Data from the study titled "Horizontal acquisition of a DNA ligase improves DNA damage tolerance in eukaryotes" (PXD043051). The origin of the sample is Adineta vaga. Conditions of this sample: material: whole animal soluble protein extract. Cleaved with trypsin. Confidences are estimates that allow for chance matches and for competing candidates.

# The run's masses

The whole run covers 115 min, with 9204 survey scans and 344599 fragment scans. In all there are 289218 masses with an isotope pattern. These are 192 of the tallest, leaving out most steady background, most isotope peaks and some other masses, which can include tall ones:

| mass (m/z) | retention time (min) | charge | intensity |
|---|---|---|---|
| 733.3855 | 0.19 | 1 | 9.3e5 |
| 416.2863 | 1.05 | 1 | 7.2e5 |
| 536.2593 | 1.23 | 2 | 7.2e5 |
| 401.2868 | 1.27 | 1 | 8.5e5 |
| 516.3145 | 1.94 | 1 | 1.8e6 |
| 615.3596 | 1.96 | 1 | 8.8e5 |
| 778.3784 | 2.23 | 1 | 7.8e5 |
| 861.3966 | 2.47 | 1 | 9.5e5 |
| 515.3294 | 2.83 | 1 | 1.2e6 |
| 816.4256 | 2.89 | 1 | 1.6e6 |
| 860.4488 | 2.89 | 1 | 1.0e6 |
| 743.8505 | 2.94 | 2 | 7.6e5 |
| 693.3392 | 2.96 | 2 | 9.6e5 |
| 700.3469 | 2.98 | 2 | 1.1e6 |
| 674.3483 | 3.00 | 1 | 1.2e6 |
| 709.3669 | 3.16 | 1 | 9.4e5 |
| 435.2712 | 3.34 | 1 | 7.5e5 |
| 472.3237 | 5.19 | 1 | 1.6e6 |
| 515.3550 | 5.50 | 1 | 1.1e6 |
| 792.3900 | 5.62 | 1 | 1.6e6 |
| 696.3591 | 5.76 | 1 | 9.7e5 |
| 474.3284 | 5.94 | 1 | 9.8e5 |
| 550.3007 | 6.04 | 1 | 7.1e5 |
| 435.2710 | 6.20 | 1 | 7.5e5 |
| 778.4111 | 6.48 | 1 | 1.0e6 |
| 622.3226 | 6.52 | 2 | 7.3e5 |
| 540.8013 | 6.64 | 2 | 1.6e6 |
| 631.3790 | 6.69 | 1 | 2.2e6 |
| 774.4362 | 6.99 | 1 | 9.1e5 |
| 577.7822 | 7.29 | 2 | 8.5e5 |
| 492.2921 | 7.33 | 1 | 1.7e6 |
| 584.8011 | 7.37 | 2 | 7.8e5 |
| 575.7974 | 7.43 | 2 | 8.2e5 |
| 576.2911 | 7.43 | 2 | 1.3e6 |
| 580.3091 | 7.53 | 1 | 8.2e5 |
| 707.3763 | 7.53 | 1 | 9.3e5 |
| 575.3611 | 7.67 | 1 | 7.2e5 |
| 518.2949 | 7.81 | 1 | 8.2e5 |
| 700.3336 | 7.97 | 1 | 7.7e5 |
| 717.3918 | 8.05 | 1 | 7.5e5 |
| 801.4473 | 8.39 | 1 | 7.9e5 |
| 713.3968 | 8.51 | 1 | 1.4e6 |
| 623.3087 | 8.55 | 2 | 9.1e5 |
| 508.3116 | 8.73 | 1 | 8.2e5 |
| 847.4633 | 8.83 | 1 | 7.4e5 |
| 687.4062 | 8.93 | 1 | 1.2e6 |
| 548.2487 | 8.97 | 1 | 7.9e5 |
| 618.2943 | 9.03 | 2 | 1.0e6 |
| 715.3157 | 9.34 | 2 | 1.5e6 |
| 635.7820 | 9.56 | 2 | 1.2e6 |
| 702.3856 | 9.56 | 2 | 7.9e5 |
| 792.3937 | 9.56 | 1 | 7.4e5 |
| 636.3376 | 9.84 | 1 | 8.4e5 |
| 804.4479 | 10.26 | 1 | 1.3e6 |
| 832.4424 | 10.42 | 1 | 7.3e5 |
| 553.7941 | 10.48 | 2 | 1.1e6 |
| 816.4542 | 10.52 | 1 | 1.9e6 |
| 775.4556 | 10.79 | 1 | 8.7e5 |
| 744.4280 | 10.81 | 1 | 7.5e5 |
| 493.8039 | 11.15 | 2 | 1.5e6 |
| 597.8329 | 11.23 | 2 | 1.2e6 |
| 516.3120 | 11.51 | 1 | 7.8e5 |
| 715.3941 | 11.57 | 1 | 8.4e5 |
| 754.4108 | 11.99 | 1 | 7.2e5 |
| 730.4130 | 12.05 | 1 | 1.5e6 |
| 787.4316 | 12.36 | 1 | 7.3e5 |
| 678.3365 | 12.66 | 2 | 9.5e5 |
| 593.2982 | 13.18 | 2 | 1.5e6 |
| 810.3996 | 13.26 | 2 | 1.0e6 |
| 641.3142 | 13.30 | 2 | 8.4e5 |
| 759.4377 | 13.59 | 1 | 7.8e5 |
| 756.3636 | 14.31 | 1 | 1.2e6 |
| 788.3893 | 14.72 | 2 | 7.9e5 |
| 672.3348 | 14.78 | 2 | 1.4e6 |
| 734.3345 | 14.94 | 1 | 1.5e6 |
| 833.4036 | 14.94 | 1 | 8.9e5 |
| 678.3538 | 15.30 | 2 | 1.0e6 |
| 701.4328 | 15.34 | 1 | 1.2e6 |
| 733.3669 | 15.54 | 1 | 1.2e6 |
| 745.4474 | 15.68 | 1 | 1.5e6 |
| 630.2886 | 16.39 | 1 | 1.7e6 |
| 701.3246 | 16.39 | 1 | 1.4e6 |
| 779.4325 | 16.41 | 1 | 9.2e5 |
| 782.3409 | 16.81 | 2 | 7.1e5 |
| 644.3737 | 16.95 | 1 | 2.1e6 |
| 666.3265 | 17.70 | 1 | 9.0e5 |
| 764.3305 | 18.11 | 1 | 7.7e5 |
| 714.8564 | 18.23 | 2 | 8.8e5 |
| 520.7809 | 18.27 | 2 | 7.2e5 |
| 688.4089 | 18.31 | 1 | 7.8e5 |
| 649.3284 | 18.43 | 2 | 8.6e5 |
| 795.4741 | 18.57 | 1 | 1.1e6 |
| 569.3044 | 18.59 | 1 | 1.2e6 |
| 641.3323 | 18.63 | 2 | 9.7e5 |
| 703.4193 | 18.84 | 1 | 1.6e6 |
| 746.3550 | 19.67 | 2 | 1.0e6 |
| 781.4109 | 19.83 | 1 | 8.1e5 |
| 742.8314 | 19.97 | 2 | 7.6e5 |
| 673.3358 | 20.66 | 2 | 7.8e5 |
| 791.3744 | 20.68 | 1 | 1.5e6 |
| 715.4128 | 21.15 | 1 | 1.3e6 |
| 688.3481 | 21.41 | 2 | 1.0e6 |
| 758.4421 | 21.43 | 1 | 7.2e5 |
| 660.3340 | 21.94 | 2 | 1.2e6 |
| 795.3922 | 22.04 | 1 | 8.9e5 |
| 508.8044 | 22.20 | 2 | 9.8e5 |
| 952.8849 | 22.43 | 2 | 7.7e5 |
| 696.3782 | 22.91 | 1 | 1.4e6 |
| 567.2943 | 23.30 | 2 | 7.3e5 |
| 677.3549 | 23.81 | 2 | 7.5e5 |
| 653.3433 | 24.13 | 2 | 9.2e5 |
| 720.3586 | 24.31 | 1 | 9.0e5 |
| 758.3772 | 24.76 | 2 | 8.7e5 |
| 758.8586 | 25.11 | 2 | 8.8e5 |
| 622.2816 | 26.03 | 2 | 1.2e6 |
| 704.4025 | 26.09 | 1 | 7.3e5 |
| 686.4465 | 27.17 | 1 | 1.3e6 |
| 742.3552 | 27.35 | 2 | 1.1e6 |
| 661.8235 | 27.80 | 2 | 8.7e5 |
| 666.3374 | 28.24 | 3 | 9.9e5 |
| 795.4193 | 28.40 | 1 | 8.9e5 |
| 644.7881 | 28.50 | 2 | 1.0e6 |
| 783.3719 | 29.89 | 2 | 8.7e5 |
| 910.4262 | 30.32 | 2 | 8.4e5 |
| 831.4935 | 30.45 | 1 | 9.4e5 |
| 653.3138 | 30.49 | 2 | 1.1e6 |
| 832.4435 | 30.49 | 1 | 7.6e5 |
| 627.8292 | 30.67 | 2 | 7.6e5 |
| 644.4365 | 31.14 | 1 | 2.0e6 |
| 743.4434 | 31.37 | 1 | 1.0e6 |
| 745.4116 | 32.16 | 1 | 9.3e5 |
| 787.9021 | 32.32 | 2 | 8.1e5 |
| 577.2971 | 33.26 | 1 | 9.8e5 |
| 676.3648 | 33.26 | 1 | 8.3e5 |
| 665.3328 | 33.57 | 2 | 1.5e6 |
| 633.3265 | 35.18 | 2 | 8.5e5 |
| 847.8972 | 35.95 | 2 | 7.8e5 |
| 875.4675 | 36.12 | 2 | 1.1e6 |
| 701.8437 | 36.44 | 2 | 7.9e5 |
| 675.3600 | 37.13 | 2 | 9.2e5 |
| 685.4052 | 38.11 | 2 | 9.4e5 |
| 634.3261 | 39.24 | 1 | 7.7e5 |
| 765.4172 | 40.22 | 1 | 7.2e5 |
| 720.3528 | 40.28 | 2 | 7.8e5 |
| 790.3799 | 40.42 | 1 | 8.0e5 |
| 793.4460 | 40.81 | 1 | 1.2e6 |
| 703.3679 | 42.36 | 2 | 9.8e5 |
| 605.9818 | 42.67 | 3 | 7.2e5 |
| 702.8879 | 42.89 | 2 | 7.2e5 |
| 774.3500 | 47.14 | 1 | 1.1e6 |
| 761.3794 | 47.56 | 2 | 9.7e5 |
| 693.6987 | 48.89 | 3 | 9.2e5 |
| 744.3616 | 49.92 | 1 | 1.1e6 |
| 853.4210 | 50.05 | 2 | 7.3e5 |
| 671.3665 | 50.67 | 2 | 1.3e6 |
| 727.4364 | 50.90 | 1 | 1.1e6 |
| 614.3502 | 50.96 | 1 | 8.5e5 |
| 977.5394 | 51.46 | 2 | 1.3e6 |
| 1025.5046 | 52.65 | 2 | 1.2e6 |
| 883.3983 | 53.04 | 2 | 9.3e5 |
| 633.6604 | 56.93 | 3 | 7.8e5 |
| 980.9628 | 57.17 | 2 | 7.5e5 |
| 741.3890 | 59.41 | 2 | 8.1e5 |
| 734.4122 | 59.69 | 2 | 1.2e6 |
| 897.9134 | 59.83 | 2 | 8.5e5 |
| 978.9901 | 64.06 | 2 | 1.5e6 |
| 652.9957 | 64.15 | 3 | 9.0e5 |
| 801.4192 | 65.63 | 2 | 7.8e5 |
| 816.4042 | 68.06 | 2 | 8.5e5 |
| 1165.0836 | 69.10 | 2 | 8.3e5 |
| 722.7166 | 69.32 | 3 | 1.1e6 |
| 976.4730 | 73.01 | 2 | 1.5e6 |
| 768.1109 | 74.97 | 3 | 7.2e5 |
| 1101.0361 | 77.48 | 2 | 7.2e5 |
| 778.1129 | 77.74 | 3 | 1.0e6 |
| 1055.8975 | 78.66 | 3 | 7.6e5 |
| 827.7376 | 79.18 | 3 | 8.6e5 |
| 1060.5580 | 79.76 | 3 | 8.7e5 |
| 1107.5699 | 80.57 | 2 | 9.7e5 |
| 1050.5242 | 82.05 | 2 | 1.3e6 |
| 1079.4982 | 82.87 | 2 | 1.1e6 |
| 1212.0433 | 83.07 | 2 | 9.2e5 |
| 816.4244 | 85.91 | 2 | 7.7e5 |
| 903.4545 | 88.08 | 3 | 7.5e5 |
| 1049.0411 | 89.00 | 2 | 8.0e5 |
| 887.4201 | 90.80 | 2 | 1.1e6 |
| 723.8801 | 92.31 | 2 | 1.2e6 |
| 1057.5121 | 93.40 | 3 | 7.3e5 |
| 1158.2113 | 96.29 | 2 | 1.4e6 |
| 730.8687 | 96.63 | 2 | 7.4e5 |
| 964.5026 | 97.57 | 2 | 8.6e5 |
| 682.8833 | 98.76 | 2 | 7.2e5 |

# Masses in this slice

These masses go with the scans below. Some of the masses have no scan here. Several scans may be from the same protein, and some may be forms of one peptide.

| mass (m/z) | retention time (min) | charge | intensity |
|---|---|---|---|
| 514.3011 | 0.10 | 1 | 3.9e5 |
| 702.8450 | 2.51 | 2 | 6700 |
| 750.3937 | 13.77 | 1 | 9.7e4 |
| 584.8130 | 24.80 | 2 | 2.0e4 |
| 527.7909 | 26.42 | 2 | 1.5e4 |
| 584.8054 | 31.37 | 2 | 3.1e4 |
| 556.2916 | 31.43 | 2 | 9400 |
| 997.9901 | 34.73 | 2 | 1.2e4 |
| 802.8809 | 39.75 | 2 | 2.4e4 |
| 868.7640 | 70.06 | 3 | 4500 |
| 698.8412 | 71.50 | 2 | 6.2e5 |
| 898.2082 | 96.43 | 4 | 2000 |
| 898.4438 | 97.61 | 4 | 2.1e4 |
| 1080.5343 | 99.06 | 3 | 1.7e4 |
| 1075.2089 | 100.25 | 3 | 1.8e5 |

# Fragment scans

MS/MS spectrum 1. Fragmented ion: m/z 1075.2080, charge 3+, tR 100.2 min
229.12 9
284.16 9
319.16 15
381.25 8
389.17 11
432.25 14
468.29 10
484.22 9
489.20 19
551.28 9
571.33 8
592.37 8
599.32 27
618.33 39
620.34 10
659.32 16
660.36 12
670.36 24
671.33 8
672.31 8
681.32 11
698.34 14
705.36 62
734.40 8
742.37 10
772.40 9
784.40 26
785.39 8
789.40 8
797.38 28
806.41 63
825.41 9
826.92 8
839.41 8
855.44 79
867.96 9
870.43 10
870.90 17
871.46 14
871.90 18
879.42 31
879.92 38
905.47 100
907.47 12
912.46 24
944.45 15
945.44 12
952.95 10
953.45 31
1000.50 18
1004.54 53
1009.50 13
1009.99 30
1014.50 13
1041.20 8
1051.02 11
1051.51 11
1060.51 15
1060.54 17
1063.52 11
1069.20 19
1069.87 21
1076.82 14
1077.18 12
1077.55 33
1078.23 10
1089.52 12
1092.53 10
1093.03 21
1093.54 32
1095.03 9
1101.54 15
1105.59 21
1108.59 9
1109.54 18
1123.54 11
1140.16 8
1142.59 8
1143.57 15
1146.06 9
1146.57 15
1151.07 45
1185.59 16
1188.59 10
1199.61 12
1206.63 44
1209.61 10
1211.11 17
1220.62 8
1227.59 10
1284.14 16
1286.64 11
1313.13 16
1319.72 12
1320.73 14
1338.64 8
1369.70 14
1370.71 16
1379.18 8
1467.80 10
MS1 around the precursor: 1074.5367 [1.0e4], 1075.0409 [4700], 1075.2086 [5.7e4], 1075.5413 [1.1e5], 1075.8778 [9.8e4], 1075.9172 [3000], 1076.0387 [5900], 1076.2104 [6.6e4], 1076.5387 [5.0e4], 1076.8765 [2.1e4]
Leading candidate: PGLLSMANAGPNTNGSQFFITTVVTSWLDGK (prob. 99%)
From: Peptidyl-prolyl cis-trans isomerase (EDS130_LOCUS12117, A0A816D7C0, Adineta ricciae)
Ion assignments:
229.12: int. LD
319.16: y3
381.25: b4
432.25: y4
468.29: b5
484.22: int. PNTNG
599.32: b6
618.33: y5
660.36: y12^2+
670.36: b7
705.36: y6
784.40: b8
806.41: y7
855.44: b9
871.46: y15^2+
905.47: y8
912.46: b10
1000.50: y18^2+
1004.54: y9
1009.50: b11
1051.02: y19^2+
1069.20: precursor-H2O^3+
1105.59: y10
1123.54: b12
1206.63: y11
1220.62: y23^2+
1313.13: y25^2+
1319.72: y12
1320.73: y12 isotope
1338.64: b14

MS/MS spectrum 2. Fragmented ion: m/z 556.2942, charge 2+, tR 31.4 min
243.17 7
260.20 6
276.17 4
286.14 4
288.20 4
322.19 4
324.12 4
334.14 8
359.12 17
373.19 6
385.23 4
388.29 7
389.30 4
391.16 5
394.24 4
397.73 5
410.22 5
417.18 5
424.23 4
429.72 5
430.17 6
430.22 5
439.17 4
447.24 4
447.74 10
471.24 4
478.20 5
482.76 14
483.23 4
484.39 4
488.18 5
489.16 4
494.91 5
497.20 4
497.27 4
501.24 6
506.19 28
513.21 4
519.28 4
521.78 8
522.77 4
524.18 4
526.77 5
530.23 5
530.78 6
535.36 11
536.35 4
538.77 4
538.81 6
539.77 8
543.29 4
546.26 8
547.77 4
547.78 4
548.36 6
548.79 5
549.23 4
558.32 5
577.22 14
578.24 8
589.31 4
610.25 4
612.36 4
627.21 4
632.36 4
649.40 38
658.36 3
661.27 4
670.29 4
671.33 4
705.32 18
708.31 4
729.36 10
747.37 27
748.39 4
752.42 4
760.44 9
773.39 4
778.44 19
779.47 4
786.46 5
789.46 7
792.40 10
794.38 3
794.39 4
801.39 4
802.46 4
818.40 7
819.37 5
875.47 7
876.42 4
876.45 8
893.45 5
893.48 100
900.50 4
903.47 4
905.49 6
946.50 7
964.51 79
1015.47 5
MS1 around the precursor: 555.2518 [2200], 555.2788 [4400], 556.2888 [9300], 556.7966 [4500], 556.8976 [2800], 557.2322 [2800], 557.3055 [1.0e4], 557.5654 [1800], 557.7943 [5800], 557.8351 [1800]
Leading candidate: FADENFKLK (prob. 99%)
From: Peptidyl-prolyl cis-trans isomerase (EDS130_LOCUS12117, A0A816D7C0, Adineta ricciae)
Ion assignments:
243.17: y2-NH3
260.20: y2
276.17: int. FK
334.14: b3
388.29: y3
391.16: int. ENF
447.24: y7^2+
482.76: y8^2+
483.23: b8^2+
506.19: int. DENF
535.36: y4
547.78: precursor-NH3^2+
549.23: a5
577.22: b5
649.40: y5
760.44: y6-H2O
778.44: y6
875.47: y7-H2O
876.45: y7-NH3
893.48: y7
946.50: y8-H2O
964.51: y8

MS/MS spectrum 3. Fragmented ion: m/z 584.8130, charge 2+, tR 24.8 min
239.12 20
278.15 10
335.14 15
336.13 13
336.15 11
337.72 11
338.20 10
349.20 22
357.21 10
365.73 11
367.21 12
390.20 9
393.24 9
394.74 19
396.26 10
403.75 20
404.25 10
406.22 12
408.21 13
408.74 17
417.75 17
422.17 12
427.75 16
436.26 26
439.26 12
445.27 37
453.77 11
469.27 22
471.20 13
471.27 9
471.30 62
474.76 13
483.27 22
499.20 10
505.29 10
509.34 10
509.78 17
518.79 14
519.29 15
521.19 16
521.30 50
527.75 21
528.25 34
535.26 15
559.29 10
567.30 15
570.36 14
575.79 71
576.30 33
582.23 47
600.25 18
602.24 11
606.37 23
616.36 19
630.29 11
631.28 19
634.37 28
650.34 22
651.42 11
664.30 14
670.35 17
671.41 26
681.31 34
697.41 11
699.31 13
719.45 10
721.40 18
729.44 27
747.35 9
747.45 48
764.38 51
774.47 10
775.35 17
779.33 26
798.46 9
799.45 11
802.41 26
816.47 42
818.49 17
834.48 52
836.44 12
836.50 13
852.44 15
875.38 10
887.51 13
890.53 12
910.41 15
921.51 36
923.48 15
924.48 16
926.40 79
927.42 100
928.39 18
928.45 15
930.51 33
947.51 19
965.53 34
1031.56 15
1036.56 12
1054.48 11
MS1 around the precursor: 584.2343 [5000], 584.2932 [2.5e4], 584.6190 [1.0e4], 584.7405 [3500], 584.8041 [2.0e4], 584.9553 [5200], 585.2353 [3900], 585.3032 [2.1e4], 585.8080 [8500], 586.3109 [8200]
Leading candidate: HTKPGLLSMAN (prob. 99%)
From: Peptidyl-prolyl cis-trans isomerase (EDS130_LOCUS12117, A0A816D7C0, Adineta ricciae)
Ion assignments:
239.12: b2
335.14: y3
349.20: b3-H2O
367.21: b3
396.26: int. KPGL
408.74: b8-H2O^2+
417.75: b8^2+
422.17: y4
483.27: b9^2+
509.78: b10-H2O^2+
518.79: b10^2+
535.26: y5
576.30: precursor-NH3^2+
606.37: a6
616.36: b6-H2O
634.37: b6
719.45: a7
729.44: b7-H2O
747.45: b7
802.41: y8
816.47: b8-H2O
834.48: b8
930.51: y9
947.51: b9-H2O
965.53: b9
1031.56: y10
1036.56: b10

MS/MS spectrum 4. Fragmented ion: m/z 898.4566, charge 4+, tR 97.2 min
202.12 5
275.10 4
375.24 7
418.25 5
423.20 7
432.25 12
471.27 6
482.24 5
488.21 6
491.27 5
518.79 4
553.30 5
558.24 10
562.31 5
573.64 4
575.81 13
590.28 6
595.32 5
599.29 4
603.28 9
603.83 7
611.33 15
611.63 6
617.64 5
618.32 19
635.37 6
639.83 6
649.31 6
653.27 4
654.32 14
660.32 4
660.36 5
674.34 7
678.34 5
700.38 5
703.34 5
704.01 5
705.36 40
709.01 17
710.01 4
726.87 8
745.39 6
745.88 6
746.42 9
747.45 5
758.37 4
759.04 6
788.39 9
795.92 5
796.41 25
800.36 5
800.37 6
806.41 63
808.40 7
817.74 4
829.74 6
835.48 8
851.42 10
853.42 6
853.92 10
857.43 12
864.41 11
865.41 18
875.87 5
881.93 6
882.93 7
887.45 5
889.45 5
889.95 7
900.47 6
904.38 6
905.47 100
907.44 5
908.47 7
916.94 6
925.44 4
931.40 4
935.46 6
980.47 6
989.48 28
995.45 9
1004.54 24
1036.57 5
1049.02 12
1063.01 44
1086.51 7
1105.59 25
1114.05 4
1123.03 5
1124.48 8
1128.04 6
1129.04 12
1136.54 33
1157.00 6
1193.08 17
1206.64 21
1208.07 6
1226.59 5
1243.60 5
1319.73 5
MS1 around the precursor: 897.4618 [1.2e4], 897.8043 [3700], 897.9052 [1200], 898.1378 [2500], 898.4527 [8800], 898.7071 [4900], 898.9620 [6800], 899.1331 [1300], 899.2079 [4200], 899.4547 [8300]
Leading candidate: HTKPGLLSMANAGPN[Deamidated]TNGSQFFITTVVTSWLDGK (prob. 50%) or HTKPGLLSMANAGPNTN[Deamidated]GSQFFITTVVTSWLDGK (prob. 45%)
The site of the modification is ambiguous.
From: Peptidyl-prolyl cis-trans isomerase (EDS130_LOCUS12117, A0A816D7C0, Adineta ricciae)
Ion assignments, assuming the first:
423.20: int. QFF
432.25: y4
518.79: b10^2+
553.30: y10^2+
575.81: b11^2+
595.32: y11-NH3^2+
603.83: y11^2+
611.33: b12^2+
618.32: y5
639.83: b13^2+
660.36: y12^2+
705.36: y6
709.01: b21^3+
745.88: b15^2+
747.45: b7
788.39: y7-H2O
796.41: b16^2+
806.41: y7
853.42: b17^2+
853.92: b17^2+ isotope
881.93: b18^2+
887.45: y8-H2O
905.47: y8
916.94: b19-NH3^2+
925.44: b19^2+
980.47: b20-H2O^2+
989.48: b20^2+
1004.54: y9
1036.57: b10
1063.01: b21^2+
1105.59: y10
1128.04: b22-NH3^2+
1136.54: b22^2+
1193.08: b23^2+
1206.64: y11
1243.60: b24^2+
1319.73: y12

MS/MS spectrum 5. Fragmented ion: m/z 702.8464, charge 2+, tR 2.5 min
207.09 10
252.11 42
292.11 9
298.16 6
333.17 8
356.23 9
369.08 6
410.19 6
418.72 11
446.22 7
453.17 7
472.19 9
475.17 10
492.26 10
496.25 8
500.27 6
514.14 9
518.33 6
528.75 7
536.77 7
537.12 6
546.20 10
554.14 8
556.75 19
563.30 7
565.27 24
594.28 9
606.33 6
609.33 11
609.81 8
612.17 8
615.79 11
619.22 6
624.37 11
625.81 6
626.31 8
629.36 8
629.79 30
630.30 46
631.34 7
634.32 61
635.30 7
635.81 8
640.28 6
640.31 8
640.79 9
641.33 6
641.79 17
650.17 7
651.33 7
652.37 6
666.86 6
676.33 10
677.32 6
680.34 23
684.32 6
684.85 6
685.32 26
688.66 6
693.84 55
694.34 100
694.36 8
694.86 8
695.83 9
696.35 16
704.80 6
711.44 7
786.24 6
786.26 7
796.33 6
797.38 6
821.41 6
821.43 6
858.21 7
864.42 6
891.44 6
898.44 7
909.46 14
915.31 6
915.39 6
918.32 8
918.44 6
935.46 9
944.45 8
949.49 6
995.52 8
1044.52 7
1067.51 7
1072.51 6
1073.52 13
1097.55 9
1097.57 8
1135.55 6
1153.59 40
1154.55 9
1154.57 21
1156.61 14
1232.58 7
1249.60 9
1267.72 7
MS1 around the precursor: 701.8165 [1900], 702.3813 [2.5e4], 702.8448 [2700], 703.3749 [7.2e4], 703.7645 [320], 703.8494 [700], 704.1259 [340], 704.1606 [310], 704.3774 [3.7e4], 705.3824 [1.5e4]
Leading candidate: HNGTGGK[Carbamidomethyl]SIYGEK (prob. 70%)
From: Peptidyl-prolyl cis-trans isomerase (EDS130_LOCUS12117, A0A816D7C0, Adineta ricciae), if the peptide is right
Ion assignments:
252.11: b2
292.11: b3-NH3
333.17: y3
410.19: b4
446.22: b9-H2O^2+
536.77: b10^2+
556.75: b11-NH3^2+
565.27: b11^2+
609.33: y5
625.81: y12-NH3^2+
626.31: y12-NH3^2+ isotope
629.79: b12^2+
630.30: b12^2+ isotope
634.32: y12^2+
693.84: precursor-H2O^2+
694.34: precursor-NH3^2+
696.35: y6
891.44: b9-H2O
909.46: b9
995.52: y9
1044.52: a10
1072.51: b10
1153.59: y11
1249.60: y12-H2O

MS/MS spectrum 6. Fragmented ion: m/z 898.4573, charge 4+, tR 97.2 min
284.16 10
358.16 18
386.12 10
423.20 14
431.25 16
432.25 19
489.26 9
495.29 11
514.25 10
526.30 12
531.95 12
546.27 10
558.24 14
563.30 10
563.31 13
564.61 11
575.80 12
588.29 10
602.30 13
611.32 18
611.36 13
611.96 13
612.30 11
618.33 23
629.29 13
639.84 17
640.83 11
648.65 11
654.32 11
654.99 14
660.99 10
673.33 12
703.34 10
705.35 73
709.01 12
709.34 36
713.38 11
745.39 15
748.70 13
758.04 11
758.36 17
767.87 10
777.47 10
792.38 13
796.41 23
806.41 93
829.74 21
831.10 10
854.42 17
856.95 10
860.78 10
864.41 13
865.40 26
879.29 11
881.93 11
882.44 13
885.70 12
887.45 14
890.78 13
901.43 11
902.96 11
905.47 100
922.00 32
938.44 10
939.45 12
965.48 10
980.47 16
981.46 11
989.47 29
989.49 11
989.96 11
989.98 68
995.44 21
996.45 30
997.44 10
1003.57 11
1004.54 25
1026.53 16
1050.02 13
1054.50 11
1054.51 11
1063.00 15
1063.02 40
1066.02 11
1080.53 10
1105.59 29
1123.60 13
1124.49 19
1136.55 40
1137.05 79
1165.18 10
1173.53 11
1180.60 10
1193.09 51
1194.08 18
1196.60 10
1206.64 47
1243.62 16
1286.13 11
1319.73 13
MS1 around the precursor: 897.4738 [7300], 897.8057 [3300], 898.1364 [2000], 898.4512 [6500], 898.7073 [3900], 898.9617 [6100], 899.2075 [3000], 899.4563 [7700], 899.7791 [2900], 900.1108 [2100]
Relative to scan 1, this peptide measures about 367.20 Da heavier. Recurring here: that scan's y5, y6, y7, y8, y9, y10, y11 and y12.
Leading candidate: HTKPGLLSMANAGPNTN[Deamidated]GSQFFITTVVTSWLDGK (prob. 80%) or HTKPGLLSMANAGPN[Deamidated]TNGSQFFITTVVTSWLDGK (prob. 5%)
The site of the modification is ambiguous.
From: Peptidyl-prolyl cis-trans isomerase (EDS130_LOCUS12117, A0A816D7C0, Adineta ricciae)
Ion assignments, assuming the first:
423.20: int. QFF
432.25: y4
575.80: b11^2+
588.29: b18^3+
611.32: b12^2+
618.33: y5
639.84: b13^2+
705.35: y6
709.01: b21^3+
745.39: b15^2+
758.04: b22^3+
806.41: y7
881.93: b18^2+
882.44: b18^2+ isotope
887.45: y8-H2O
905.47: y8
980.47: b20-H2O^2+
989.47: b20^2+
1004.54: y9
1054.50: b21-NH3^2+
1063.02: b21^2+
1105.59: y10
1136.55: b22^2+
1137.05: b22^2+ isotope
1193.09: b23^2+
1206.64: y11
1243.62: b24^2+
1319.73: y12

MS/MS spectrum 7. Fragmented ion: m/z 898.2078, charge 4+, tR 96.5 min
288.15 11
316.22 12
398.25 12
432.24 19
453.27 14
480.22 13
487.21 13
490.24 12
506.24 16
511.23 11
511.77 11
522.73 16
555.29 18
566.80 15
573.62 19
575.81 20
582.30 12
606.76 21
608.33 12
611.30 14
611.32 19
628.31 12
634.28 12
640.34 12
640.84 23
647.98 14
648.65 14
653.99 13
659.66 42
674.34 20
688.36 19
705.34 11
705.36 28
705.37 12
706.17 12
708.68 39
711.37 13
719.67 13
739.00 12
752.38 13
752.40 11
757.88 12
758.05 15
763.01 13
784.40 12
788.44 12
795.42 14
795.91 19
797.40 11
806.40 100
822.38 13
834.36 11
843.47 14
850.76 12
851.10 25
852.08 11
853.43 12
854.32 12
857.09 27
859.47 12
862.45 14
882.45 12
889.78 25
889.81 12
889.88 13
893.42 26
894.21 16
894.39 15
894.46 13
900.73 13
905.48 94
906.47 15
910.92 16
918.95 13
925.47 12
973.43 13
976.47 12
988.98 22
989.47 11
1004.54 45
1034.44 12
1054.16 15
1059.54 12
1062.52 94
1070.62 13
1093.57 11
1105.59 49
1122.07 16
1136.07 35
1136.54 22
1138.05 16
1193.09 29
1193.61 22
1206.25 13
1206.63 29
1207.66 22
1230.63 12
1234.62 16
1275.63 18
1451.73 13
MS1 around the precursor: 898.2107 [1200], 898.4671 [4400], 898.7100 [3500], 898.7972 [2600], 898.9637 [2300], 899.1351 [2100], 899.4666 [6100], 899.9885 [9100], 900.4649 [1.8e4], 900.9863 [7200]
Against scan 1, this peptide measures about 366.20 Da heavier. Shared peaks include scan 1's y4, y6, y7, y8, y9, y10 and y11.
Leading candidate: HTKPGLLSMANAGPNTNGSQFFITTVVTSWLDGK (prob. 90%)
From: Peptidyl-prolyl cis-trans isomerase (EDS130_LOCUS12117, A0A816D7C0, Adineta ricciae)
Ion assignments:
432.24: y4
566.80: b11-H2O^2+
575.81: b11^2+
611.32: b12^2+
659.66: b20^3+
688.36: b14^2+
705.36: y6
708.68: b21^3+
795.91: b16^2+
806.40: y7
862.45: y15-H2O^2+
905.48: y8
906.47: y16-NH3^2+
988.98: b20^2+
1004.54: y9
1062.52: b21^2+
1105.59: y10
1136.07: b22^2+
1206.63: y11
1234.62: b24-NH3^2+

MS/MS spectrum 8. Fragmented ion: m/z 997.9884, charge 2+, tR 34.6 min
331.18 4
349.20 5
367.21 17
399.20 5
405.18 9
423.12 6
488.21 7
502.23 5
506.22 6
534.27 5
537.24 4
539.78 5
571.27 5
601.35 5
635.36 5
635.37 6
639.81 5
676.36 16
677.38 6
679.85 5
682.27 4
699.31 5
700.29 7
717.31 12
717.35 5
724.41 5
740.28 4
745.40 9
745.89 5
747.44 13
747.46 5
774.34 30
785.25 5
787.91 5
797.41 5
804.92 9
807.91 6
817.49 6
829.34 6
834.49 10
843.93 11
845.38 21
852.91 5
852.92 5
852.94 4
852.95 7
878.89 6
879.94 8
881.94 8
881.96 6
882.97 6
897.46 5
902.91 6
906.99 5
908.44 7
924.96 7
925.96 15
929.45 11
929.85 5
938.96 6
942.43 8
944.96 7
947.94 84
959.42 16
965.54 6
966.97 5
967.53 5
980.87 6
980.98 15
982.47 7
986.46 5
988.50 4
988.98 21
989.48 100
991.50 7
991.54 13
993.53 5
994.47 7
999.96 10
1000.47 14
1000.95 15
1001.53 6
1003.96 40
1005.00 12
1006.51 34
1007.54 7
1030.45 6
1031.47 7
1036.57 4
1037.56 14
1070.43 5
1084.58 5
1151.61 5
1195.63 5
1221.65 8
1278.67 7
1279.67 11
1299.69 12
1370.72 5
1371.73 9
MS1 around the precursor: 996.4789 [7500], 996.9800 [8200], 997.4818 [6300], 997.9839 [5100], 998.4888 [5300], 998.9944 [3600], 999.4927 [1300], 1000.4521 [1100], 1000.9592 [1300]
Relative to scan 3, this peptide measures about 826.35 Da heavier. The peaks in common include scan 3's b3, b7, b8, b9 and b10.
Leading candidate: HTKPGLLSMANAGPNTNGSQ (prob. 99%)
From: Peptidyl-prolyl cis-trans isomerase (EDS130_LOCUS12117, A0A816D7C0, Adineta ricciae)
Ion assignments:
349.20: b3-H2O
367.21: b3
405.18: y4
488.21: y5-H2O
506.22: y5
679.85: b14-NH3^2+
699.31: y7-H2O
700.29: y7-NH3
717.31: y7
745.40: b15^2+
747.44: b7
774.34: y8
834.49: b8
843.93: b17-H2O^2+
845.38: y9
852.92: b17^2+
924.96: b19^2+
929.45: y19^2+
959.42: y10
965.54: b9
988.98: precursor-H2O^2+
989.48: precursor-NH3^2+
1030.45: y11
1036.57: b10
1221.65: b12
1278.67: b13

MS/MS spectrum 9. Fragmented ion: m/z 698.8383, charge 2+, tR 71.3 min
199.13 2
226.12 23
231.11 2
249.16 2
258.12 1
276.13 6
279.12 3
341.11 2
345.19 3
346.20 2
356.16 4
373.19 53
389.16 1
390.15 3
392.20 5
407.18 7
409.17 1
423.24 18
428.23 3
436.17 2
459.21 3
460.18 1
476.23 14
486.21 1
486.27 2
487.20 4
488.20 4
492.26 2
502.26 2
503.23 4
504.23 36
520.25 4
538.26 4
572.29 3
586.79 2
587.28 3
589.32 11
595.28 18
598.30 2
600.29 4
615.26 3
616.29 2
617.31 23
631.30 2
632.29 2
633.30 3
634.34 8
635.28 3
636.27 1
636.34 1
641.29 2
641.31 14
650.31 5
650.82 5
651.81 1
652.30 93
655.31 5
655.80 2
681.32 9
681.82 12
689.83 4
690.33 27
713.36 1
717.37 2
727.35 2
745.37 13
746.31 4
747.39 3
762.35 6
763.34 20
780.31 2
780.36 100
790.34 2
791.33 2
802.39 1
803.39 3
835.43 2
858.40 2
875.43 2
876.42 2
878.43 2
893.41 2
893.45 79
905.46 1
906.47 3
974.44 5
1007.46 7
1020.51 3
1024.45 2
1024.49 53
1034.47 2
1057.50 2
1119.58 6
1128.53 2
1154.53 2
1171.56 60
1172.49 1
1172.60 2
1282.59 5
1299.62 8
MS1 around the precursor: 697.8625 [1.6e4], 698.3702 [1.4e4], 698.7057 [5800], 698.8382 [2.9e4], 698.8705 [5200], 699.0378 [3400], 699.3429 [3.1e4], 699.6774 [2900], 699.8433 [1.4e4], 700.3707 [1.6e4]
Leading candidate: PQFMLQGGDFTR (prob. 99%)
From: Peptidyl-prolyl cis-trans isomerase (EDS130_LOCUS12117, A0A816D7C0, Adineta ricciae)
Ion assignments:
226.12: b2
276.13: int. QF
279.12: int. FM
345.19: a3
356.16: b3-NH3
373.19: b3
392.20: int. FML
407.18: int. QFM
423.24: y3
476.23: a4
487.20: b4-NH3
504.23: b4
520.25: y4-H2O
538.26: y4
589.32: a5
595.28: y5
600.29: b5-NH3
617.31: b5
635.28: y6-NH3
641.31: y11-H2O^2+
650.31: y11^2+
650.82: y11^2+ isotope
652.30: y6
689.83: precursor-H2O^2+
690.33: precursor-NH3^2+
717.37: a6
727.35: b6-H2O
745.37: b6
762.35: y7-H2O
763.34: y7-NH3
780.36: y7
802.39: b7
875.43: y8-H2O
876.42: y8-NH3
893.45: y8
974.44: b9
1007.46: y9-NH3
1024.49: y9
1154.53: y10-NH3
1171.56: y10
1282.59: y11-NH3
1299.62: y11

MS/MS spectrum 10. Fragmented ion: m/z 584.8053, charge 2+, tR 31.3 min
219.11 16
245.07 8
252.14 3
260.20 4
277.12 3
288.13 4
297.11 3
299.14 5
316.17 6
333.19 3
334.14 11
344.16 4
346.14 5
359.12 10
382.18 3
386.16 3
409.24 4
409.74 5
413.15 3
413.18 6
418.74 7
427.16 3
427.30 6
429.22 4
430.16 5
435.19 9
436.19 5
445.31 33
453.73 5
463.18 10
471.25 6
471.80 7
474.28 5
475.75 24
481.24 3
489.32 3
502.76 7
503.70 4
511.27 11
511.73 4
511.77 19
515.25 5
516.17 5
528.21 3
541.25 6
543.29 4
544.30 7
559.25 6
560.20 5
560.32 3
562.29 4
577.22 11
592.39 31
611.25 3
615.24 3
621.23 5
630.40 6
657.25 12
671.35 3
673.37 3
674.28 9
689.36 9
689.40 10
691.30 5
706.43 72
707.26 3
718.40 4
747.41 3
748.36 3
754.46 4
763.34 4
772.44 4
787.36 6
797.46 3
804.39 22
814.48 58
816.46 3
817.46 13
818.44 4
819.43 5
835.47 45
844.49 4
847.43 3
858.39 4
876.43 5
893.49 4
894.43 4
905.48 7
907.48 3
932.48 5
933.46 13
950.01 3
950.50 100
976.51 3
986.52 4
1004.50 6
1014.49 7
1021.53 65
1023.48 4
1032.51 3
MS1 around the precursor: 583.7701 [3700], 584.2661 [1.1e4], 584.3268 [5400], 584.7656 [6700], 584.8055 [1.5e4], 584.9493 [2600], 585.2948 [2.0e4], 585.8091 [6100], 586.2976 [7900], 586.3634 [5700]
Relative to scan 2, the neutral mass is about 57.02 Da heavier. The peaks in common include that scan's b3 and y2. Shifted by that mass: that scan's y3 to 445.31, y4 to 592.39, y5 to 706.43, y6 to 835.47, y7 to 950.50.
Leading candidate: FADENFK[Carbamidomethyl]LK (prob. 90%)
From: Peptidyl-prolyl cis-trans isomerase (EDS130_LOCUS12117, A0A816D7C0, Adineta ricciae)
Ion assignments:
219.11: b2
245.07: int. DE
260.20: y2
333.19: int. FK[Carbamidomethyl]
334.14: b3
359.12: int. DEN
409.24: y6-H2O^2+
427.30: y3-H2O
435.19: a4
445.31: y3
463.18: b4
475.75: y7^2+
502.76: y8-NH3^2+
511.27: y8^2+
560.20: b5-NH3
560.32: int. NFK[Carbamidomethyl]L
592.39: y4
689.40: y5-NH3
706.43: y5
707.26: b6-NH3
817.46: y6-H2O
818.44: y6-NH3
835.47: y6
932.48: y7-H2O
933.46: y7-NH3
950.50: y7
1004.50: y8-NH3
1021.53: y8

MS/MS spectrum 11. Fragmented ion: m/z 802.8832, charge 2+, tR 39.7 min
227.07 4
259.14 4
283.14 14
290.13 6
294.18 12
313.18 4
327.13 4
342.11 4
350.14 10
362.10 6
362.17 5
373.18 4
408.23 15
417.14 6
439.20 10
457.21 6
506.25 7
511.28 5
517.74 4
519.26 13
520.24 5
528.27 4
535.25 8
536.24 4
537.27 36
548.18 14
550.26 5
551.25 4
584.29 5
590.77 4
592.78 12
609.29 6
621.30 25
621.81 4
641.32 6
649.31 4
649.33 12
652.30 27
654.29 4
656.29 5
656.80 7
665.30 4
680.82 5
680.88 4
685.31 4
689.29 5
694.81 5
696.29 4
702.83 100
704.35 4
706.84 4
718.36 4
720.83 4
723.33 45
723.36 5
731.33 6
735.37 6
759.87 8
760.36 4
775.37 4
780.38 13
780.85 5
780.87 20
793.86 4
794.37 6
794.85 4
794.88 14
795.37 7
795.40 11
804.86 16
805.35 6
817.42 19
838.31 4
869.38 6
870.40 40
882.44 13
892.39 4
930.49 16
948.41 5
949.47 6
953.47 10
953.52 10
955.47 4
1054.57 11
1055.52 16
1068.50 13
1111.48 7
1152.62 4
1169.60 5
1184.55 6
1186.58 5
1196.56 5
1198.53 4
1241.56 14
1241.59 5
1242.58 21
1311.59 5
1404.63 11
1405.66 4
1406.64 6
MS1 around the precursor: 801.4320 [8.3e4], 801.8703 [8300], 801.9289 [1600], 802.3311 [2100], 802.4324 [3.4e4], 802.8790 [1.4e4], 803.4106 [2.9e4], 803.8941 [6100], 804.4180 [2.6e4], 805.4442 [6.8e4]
Leading candidate: SIYGEK[Carbamidomethyl]FADENFK (prob. 90%)
From: Peptidyl-prolyl cis-trans isomerase (EDS130_LOCUS12117, A0A816D7C0, Adineta ricciae)
Ion assignments:
294.18: y2
350.14: int. YGE
362.17: y6^2+
408.23: y3
519.26: y4-H2O
520.24: y4-NH3
528.27: y8^2+
535.25: int. YGEK[Carbamidomethyl]
537.27: y4
550.26: b5
590.77: b10-NH3^2+
592.78: y9^2+
621.30: y10^2+
652.30: y5
656.29: b11^2+
656.80: b11^2+ isotope
702.83: y11^2+
720.83: b12-H2O^2+
723.33: y6
735.37: b6
794.37: precursor-NH3^2+
870.40: y7
882.44: b7
953.47: b8
1055.52: y8
1068.50: b9
1184.55: y9
1241.59: y10
1311.59: b11
1404.63: y11

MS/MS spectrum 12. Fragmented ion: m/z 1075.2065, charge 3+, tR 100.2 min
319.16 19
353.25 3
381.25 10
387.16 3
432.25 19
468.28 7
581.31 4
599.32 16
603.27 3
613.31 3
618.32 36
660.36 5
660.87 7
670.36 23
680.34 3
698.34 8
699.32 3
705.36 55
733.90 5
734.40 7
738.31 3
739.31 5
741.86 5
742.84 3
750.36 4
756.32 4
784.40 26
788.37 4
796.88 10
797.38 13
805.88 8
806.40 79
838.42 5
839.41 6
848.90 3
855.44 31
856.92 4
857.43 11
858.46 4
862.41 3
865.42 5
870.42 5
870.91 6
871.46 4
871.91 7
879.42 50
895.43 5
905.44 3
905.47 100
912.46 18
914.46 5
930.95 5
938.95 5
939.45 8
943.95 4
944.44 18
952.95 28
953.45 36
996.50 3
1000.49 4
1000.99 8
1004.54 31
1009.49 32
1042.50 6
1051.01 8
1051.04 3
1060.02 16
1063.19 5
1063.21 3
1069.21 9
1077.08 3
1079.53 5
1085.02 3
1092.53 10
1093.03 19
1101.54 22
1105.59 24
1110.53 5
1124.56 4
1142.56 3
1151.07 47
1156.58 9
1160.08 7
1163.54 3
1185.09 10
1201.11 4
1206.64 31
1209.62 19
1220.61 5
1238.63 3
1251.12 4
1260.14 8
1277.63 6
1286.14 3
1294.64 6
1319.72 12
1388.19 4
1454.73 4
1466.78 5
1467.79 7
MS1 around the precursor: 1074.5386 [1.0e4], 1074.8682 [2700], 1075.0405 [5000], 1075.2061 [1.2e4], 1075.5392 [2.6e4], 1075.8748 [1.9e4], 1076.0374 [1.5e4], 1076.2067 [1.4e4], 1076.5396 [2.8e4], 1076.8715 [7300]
Same precursor as scan 1 and at about the same time. Shared peaks include scan 1's y9, y10, y11, y12, y12^2+, y15^2+, y19^2+ and y23^2+.
Leading candidate: PGLLSMANAGPNTNGSQFFITTVVTSWLDGK (prob. 99%)
From: Peptidyl-prolyl cis-trans isomerase (EDS130_LOCUS12117, A0A816D7C0, Adineta ricciae)
Ion assignments:
319.16: y3
353.25: a4
381.25: b4
387.16: int. NTNG
432.25: y4
468.28: b5
581.31: b6-H2O
599.32: b6
618.32: y5
660.36: y12^2+
660.87: y12^2+ isotope
670.36: b7
705.36: y6
733.90: y13^2+
734.40: y13^2+ isotope
784.40: b8
806.40: y7
838.42: b9-NH3
855.44: b9
871.46: y15^2+
895.43: b10-NH3
905.47: y8
912.46: b10
1004.54: y9
1051.04: y19^2+
1069.21: precursor-H2O^3+
1105.59: y10
1156.58: y21^2+
1185.09: y22^2+
1206.64: y11
1220.61: y23^2+
1277.63: y24^2+
1319.72: y12
1466.78: y13
1467.79: y13 isotope

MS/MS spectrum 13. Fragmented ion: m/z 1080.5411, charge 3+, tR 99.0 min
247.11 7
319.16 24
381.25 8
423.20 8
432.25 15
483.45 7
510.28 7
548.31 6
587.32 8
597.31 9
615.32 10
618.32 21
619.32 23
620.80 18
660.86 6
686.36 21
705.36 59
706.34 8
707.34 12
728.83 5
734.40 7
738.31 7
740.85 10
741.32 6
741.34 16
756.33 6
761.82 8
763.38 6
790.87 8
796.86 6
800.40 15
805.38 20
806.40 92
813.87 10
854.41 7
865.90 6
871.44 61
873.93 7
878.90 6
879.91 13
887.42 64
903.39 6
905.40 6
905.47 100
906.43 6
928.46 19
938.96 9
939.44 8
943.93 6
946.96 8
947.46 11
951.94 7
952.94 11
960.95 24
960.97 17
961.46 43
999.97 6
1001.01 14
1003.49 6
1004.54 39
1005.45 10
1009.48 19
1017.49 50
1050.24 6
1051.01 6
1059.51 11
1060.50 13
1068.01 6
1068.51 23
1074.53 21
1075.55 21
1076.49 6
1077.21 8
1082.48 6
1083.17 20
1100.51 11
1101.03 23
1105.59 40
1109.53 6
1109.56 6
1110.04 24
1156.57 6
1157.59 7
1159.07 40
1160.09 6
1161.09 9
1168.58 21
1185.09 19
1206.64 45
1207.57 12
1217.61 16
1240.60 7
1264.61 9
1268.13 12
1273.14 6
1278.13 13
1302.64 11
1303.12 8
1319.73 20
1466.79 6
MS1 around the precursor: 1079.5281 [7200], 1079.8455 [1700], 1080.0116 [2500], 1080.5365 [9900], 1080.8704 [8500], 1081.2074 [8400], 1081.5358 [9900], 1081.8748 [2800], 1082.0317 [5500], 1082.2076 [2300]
Against scan 1, the neutral mass is about 16.00 Da heavier. The peaks in common include that scan's y5, y6, y7, y8, y9, y10, y11 and y12. Moved by the same mass: scan 1's b6 to 615.32, b7 to 686.36, b8 to 800.40, b9 to 871.44, b10 to 928.46.
Leading candidate: PGLLSM[Oxidation]ANAGPNTNGSQFFITTVVTSWLDGK (prob. 75%) or P[Oxidation]GLLSMANAGPNTNGSQFFITTVVTSWLDGK (prob. 20%)
The site of the modification is ambiguous.
From: Peptidyl-prolyl cis-trans isomerase (EDS130_LOCUS12117, A0A816D7C0, Adineta ricciae)
Ion assignments, assuming the first:
319.16: y3
381.25: b4
423.20: int. QFF
432.25: y4
587.32: a6
597.31: b6-H2O
615.32: b6
618.32: y5
686.36: b7
705.36: y6
800.40: b8
806.40: y7
854.41: b9-NH3
871.44: b9
905.47: y8
928.46: b10
1004.54: y9
1074.53: precursor-H2O^3+
1075.55: b12-CH4SO
1105.59: y10
1156.57: y21^2+
1185.09: y22^2+
1206.64: y11
1240.60: b13
1319.73: y12
1466.79: y13

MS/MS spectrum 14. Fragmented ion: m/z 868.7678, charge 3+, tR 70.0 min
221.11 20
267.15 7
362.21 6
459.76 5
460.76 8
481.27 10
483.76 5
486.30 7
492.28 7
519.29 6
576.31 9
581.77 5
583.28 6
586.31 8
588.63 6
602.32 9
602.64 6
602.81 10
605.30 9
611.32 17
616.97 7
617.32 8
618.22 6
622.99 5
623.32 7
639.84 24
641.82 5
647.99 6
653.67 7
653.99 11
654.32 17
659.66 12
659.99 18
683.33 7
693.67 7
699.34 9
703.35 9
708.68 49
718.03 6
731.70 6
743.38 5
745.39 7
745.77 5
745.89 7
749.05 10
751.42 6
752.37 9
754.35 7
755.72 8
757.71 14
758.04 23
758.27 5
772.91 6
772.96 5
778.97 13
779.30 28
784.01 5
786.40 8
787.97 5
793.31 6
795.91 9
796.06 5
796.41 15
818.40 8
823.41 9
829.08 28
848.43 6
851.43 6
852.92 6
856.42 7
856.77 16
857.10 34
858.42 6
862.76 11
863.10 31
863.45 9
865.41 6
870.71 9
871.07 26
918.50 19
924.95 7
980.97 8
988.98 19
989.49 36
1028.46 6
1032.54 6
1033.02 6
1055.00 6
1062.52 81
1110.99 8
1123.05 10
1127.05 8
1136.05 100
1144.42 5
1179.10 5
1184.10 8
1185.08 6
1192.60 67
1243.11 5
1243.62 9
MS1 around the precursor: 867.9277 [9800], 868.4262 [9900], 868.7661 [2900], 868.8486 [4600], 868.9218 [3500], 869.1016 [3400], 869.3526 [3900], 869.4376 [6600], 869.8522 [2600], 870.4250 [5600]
Relative to scan 8, the neutral mass is about 609.32 Da heavier. The peaks in common include that scan's b15^2+, b17^2+ and b19^2+.
Leading candidate: HTKPGLLSMANAGPNTNGSQFFITT (prob. 90%)
From: Peptidyl-prolyl cis-trans isomerase (EDS130_LOCUS12117, A0A816D7C0, Adineta ricciae)
Ion assignments:
221.11: y2
362.21: int. FIT
481.27: y4
602.32: b12-H2O^2+
602.81: b12-NH3^2+
611.32: b12^2+
639.84: b13^2+
745.39: b15^2+
795.91: b16^2+
796.41: b16^2+ isotope
852.92: b17^2+
862.76: precursor-H2O^3+
863.10: precursor-NH3^3+
924.95: b19^2+
988.98: b20^2+
989.49: b20^2+ isotope
1062.52: b21^2+
1127.05: b22-H2O^2+
1136.05: b22^2+
1184.10: b23-NH3^2+
1192.60: b23^2+
1243.11: b24^2+
1243.62: b24^2+ isotope

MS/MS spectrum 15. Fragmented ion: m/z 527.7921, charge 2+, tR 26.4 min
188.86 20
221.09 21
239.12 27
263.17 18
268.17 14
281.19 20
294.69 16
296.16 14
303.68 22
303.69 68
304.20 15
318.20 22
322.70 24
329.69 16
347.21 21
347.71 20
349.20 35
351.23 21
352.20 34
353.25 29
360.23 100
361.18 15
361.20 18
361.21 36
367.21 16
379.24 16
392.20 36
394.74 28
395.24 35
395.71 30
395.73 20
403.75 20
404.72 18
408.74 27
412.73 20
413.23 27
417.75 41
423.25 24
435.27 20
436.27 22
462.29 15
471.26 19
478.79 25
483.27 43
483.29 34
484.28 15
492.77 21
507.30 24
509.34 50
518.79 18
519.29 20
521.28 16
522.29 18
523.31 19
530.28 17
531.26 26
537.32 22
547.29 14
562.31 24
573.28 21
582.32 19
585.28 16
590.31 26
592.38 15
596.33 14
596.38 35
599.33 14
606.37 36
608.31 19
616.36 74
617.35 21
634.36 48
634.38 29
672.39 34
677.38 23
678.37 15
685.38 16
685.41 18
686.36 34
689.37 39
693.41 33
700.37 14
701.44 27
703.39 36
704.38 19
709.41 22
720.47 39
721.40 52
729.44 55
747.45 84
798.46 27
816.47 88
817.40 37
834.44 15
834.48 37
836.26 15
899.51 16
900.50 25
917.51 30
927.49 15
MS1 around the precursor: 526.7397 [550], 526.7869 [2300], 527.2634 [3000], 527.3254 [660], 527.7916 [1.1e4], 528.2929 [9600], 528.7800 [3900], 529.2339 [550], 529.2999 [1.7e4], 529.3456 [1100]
Relative to scan 3, the neutral mass is about 114.04 Da lighter. The peaks in common include that scan's b2, b3, b6, b7, b8, b8^2+ and b9^2+. Shifted by that mass: that scan's y3 to 221.09 (y2 here), y9 to 816.47 (y8 here), y10 to 917.51 (y9 here).
Leading candidate: HTKPGLLSMA (prob. 99%)
From: Peptidyl-prolyl cis-trans isomerase (EDS130_LOCUS12117, A0A816D7C0, Adineta ricciae)
Ion assignments:
221.09: y2
239.12: b2
268.17: int. PGL
349.20: b3-H2O
367.21: b3
408.74: b8-H2O^2+
417.75: b8^2+
483.27: b9^2+
518.79: precursor-H2O^2+
519.29: precursor-H2O^2+ isotope
521.28: b5
606.37: a6
616.36: b6-H2O
634.36: b6
729.44: b7-H2O
747.45: b7
798.46: y8-H2O
816.47: y8
834.48: b8
899.51: y9-H2O
900.50: y9-NH3
917.51: y9

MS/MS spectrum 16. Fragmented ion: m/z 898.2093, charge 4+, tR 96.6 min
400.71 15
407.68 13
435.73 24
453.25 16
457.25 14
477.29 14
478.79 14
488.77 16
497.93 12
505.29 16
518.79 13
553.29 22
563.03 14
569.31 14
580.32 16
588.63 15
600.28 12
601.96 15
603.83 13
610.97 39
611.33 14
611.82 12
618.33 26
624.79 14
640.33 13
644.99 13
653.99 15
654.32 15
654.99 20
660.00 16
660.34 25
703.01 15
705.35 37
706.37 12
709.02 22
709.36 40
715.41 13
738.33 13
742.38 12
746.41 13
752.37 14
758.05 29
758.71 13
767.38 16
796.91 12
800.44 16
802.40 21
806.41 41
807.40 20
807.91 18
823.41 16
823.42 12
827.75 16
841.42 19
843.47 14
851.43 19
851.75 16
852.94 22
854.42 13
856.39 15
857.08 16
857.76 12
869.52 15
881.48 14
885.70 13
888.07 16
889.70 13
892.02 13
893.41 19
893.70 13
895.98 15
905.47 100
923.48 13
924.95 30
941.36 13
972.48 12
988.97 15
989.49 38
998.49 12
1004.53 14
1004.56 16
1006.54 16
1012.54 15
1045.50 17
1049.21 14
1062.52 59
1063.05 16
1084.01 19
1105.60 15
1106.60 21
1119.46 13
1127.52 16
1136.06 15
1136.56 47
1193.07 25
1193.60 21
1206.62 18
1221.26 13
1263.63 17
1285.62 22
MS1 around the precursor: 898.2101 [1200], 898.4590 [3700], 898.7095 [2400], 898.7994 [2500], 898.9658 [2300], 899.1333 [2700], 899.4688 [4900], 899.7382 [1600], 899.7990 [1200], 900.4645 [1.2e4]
The same precursor as scan 7 and at about the same time. The peaks in common include scan 7's b21^2+, b22^2+, y6, y7, y8, y9, y10 and y11.
Leading candidate: HTKPGLLSMANAGPNTNGSQFFITTVVTSWLDGK (prob. 90%)
From: Peptidyl-prolyl cis-trans isomerase (EDS130_LOCUS12117, A0A816D7C0, Adineta ricciae)
Ion assignments:
453.25: y8^2+
518.79: b10^2+
553.29: y10^2+
603.83: y11^2+
611.33: b12^2+
618.33: y5
705.35: y6
806.41: y7
852.94: b17^2+
893.70: precursor-H2O^4+
905.47: y8
924.95: b19^2+
988.97: b20^2+
1004.53: y9
1062.52: b21^2+
1105.60: y10
1106.60: y10 isotope
1127.52: b22-NH3^2+
1136.06: b22^2+
1206.62: y11

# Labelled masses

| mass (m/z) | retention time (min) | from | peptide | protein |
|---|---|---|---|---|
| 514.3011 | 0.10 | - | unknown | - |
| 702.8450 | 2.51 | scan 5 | HNGTGGK[Carbamidomethyl]SIYGEK (uncertain) | Peptidyl-prolyl cis-trans isomerase (A0A816D7C0), if the peptide is right |
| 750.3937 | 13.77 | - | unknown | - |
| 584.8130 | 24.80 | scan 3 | HTKPGLLSMAN | Peptidyl-prolyl cis-trans isomerase (A0A816D7C0) |
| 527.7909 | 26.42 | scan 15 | HTKPGLLSMA | Peptidyl-prolyl cis-trans isomerase (A0A816D7C0) |
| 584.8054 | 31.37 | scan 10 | FADENFK[Carbamidomethyl]LK | Peptidyl-prolyl cis-trans isomerase (A0A816D7C0) |
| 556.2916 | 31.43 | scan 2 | FADENFKLK | Peptidyl-prolyl cis-trans isomerase (A0A816D7C0) |
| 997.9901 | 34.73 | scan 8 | HTKPGLLSMANAGPNTNGSQ | Peptidyl-prolyl cis-trans isomerase (A0A816D7C0) |
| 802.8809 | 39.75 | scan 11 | SIYGEK[Carbamidomethyl]FADENFK | Peptidyl-prolyl cis-trans isomerase (A0A816D7C0) |
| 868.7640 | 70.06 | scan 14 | HTKPGLLSMANAGPNTNGSQFFITT | Peptidyl-prolyl cis-trans isomerase (A0A816D7C0) |
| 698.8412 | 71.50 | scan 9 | PQFMLQGGDFTR | Peptidyl-prolyl cis-trans isomerase (A0A816D7C0) |
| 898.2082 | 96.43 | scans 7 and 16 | HTKPGLLSMANAGPNTNGSQFFITTVVTSWLDGK | Peptidyl-prolyl cis-trans isomerase (A0A816D7C0) |
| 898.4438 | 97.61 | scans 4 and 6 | HTKPGLLSMANAGPNTN[Deamidated]GSQFFITTVVTSWLDGK (site uncertain) | Peptidyl-prolyl cis-trans isomerase (A0A816D7C0) |
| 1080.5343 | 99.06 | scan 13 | PGLLSM[Oxidation]ANAGPNTNGSQFFITTVVTSWLDGK (site uncertain) | Peptidyl-prolyl cis-trans isomerase (A0A816D7C0) |
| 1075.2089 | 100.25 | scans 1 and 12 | PGLLSMANAGPNTNGSQFFITTVVTSWLDGK | Peptidyl-prolyl cis-trans isomerase (A0A816D7C0) |

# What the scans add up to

- Scans 1, 2, 3, 4, 6, 7, 8, 9, 10, 11, 12, 13, 14, 15 and 16: 9 peptides of Peptidyl-prolyl cis-trans isomerase (EDS130_LOCUS12117, A0A816D7C0, Adineta ricciae). These scans cover residues 58-69 and 77-125 of its 164 residues. Scan 5 may belong here too.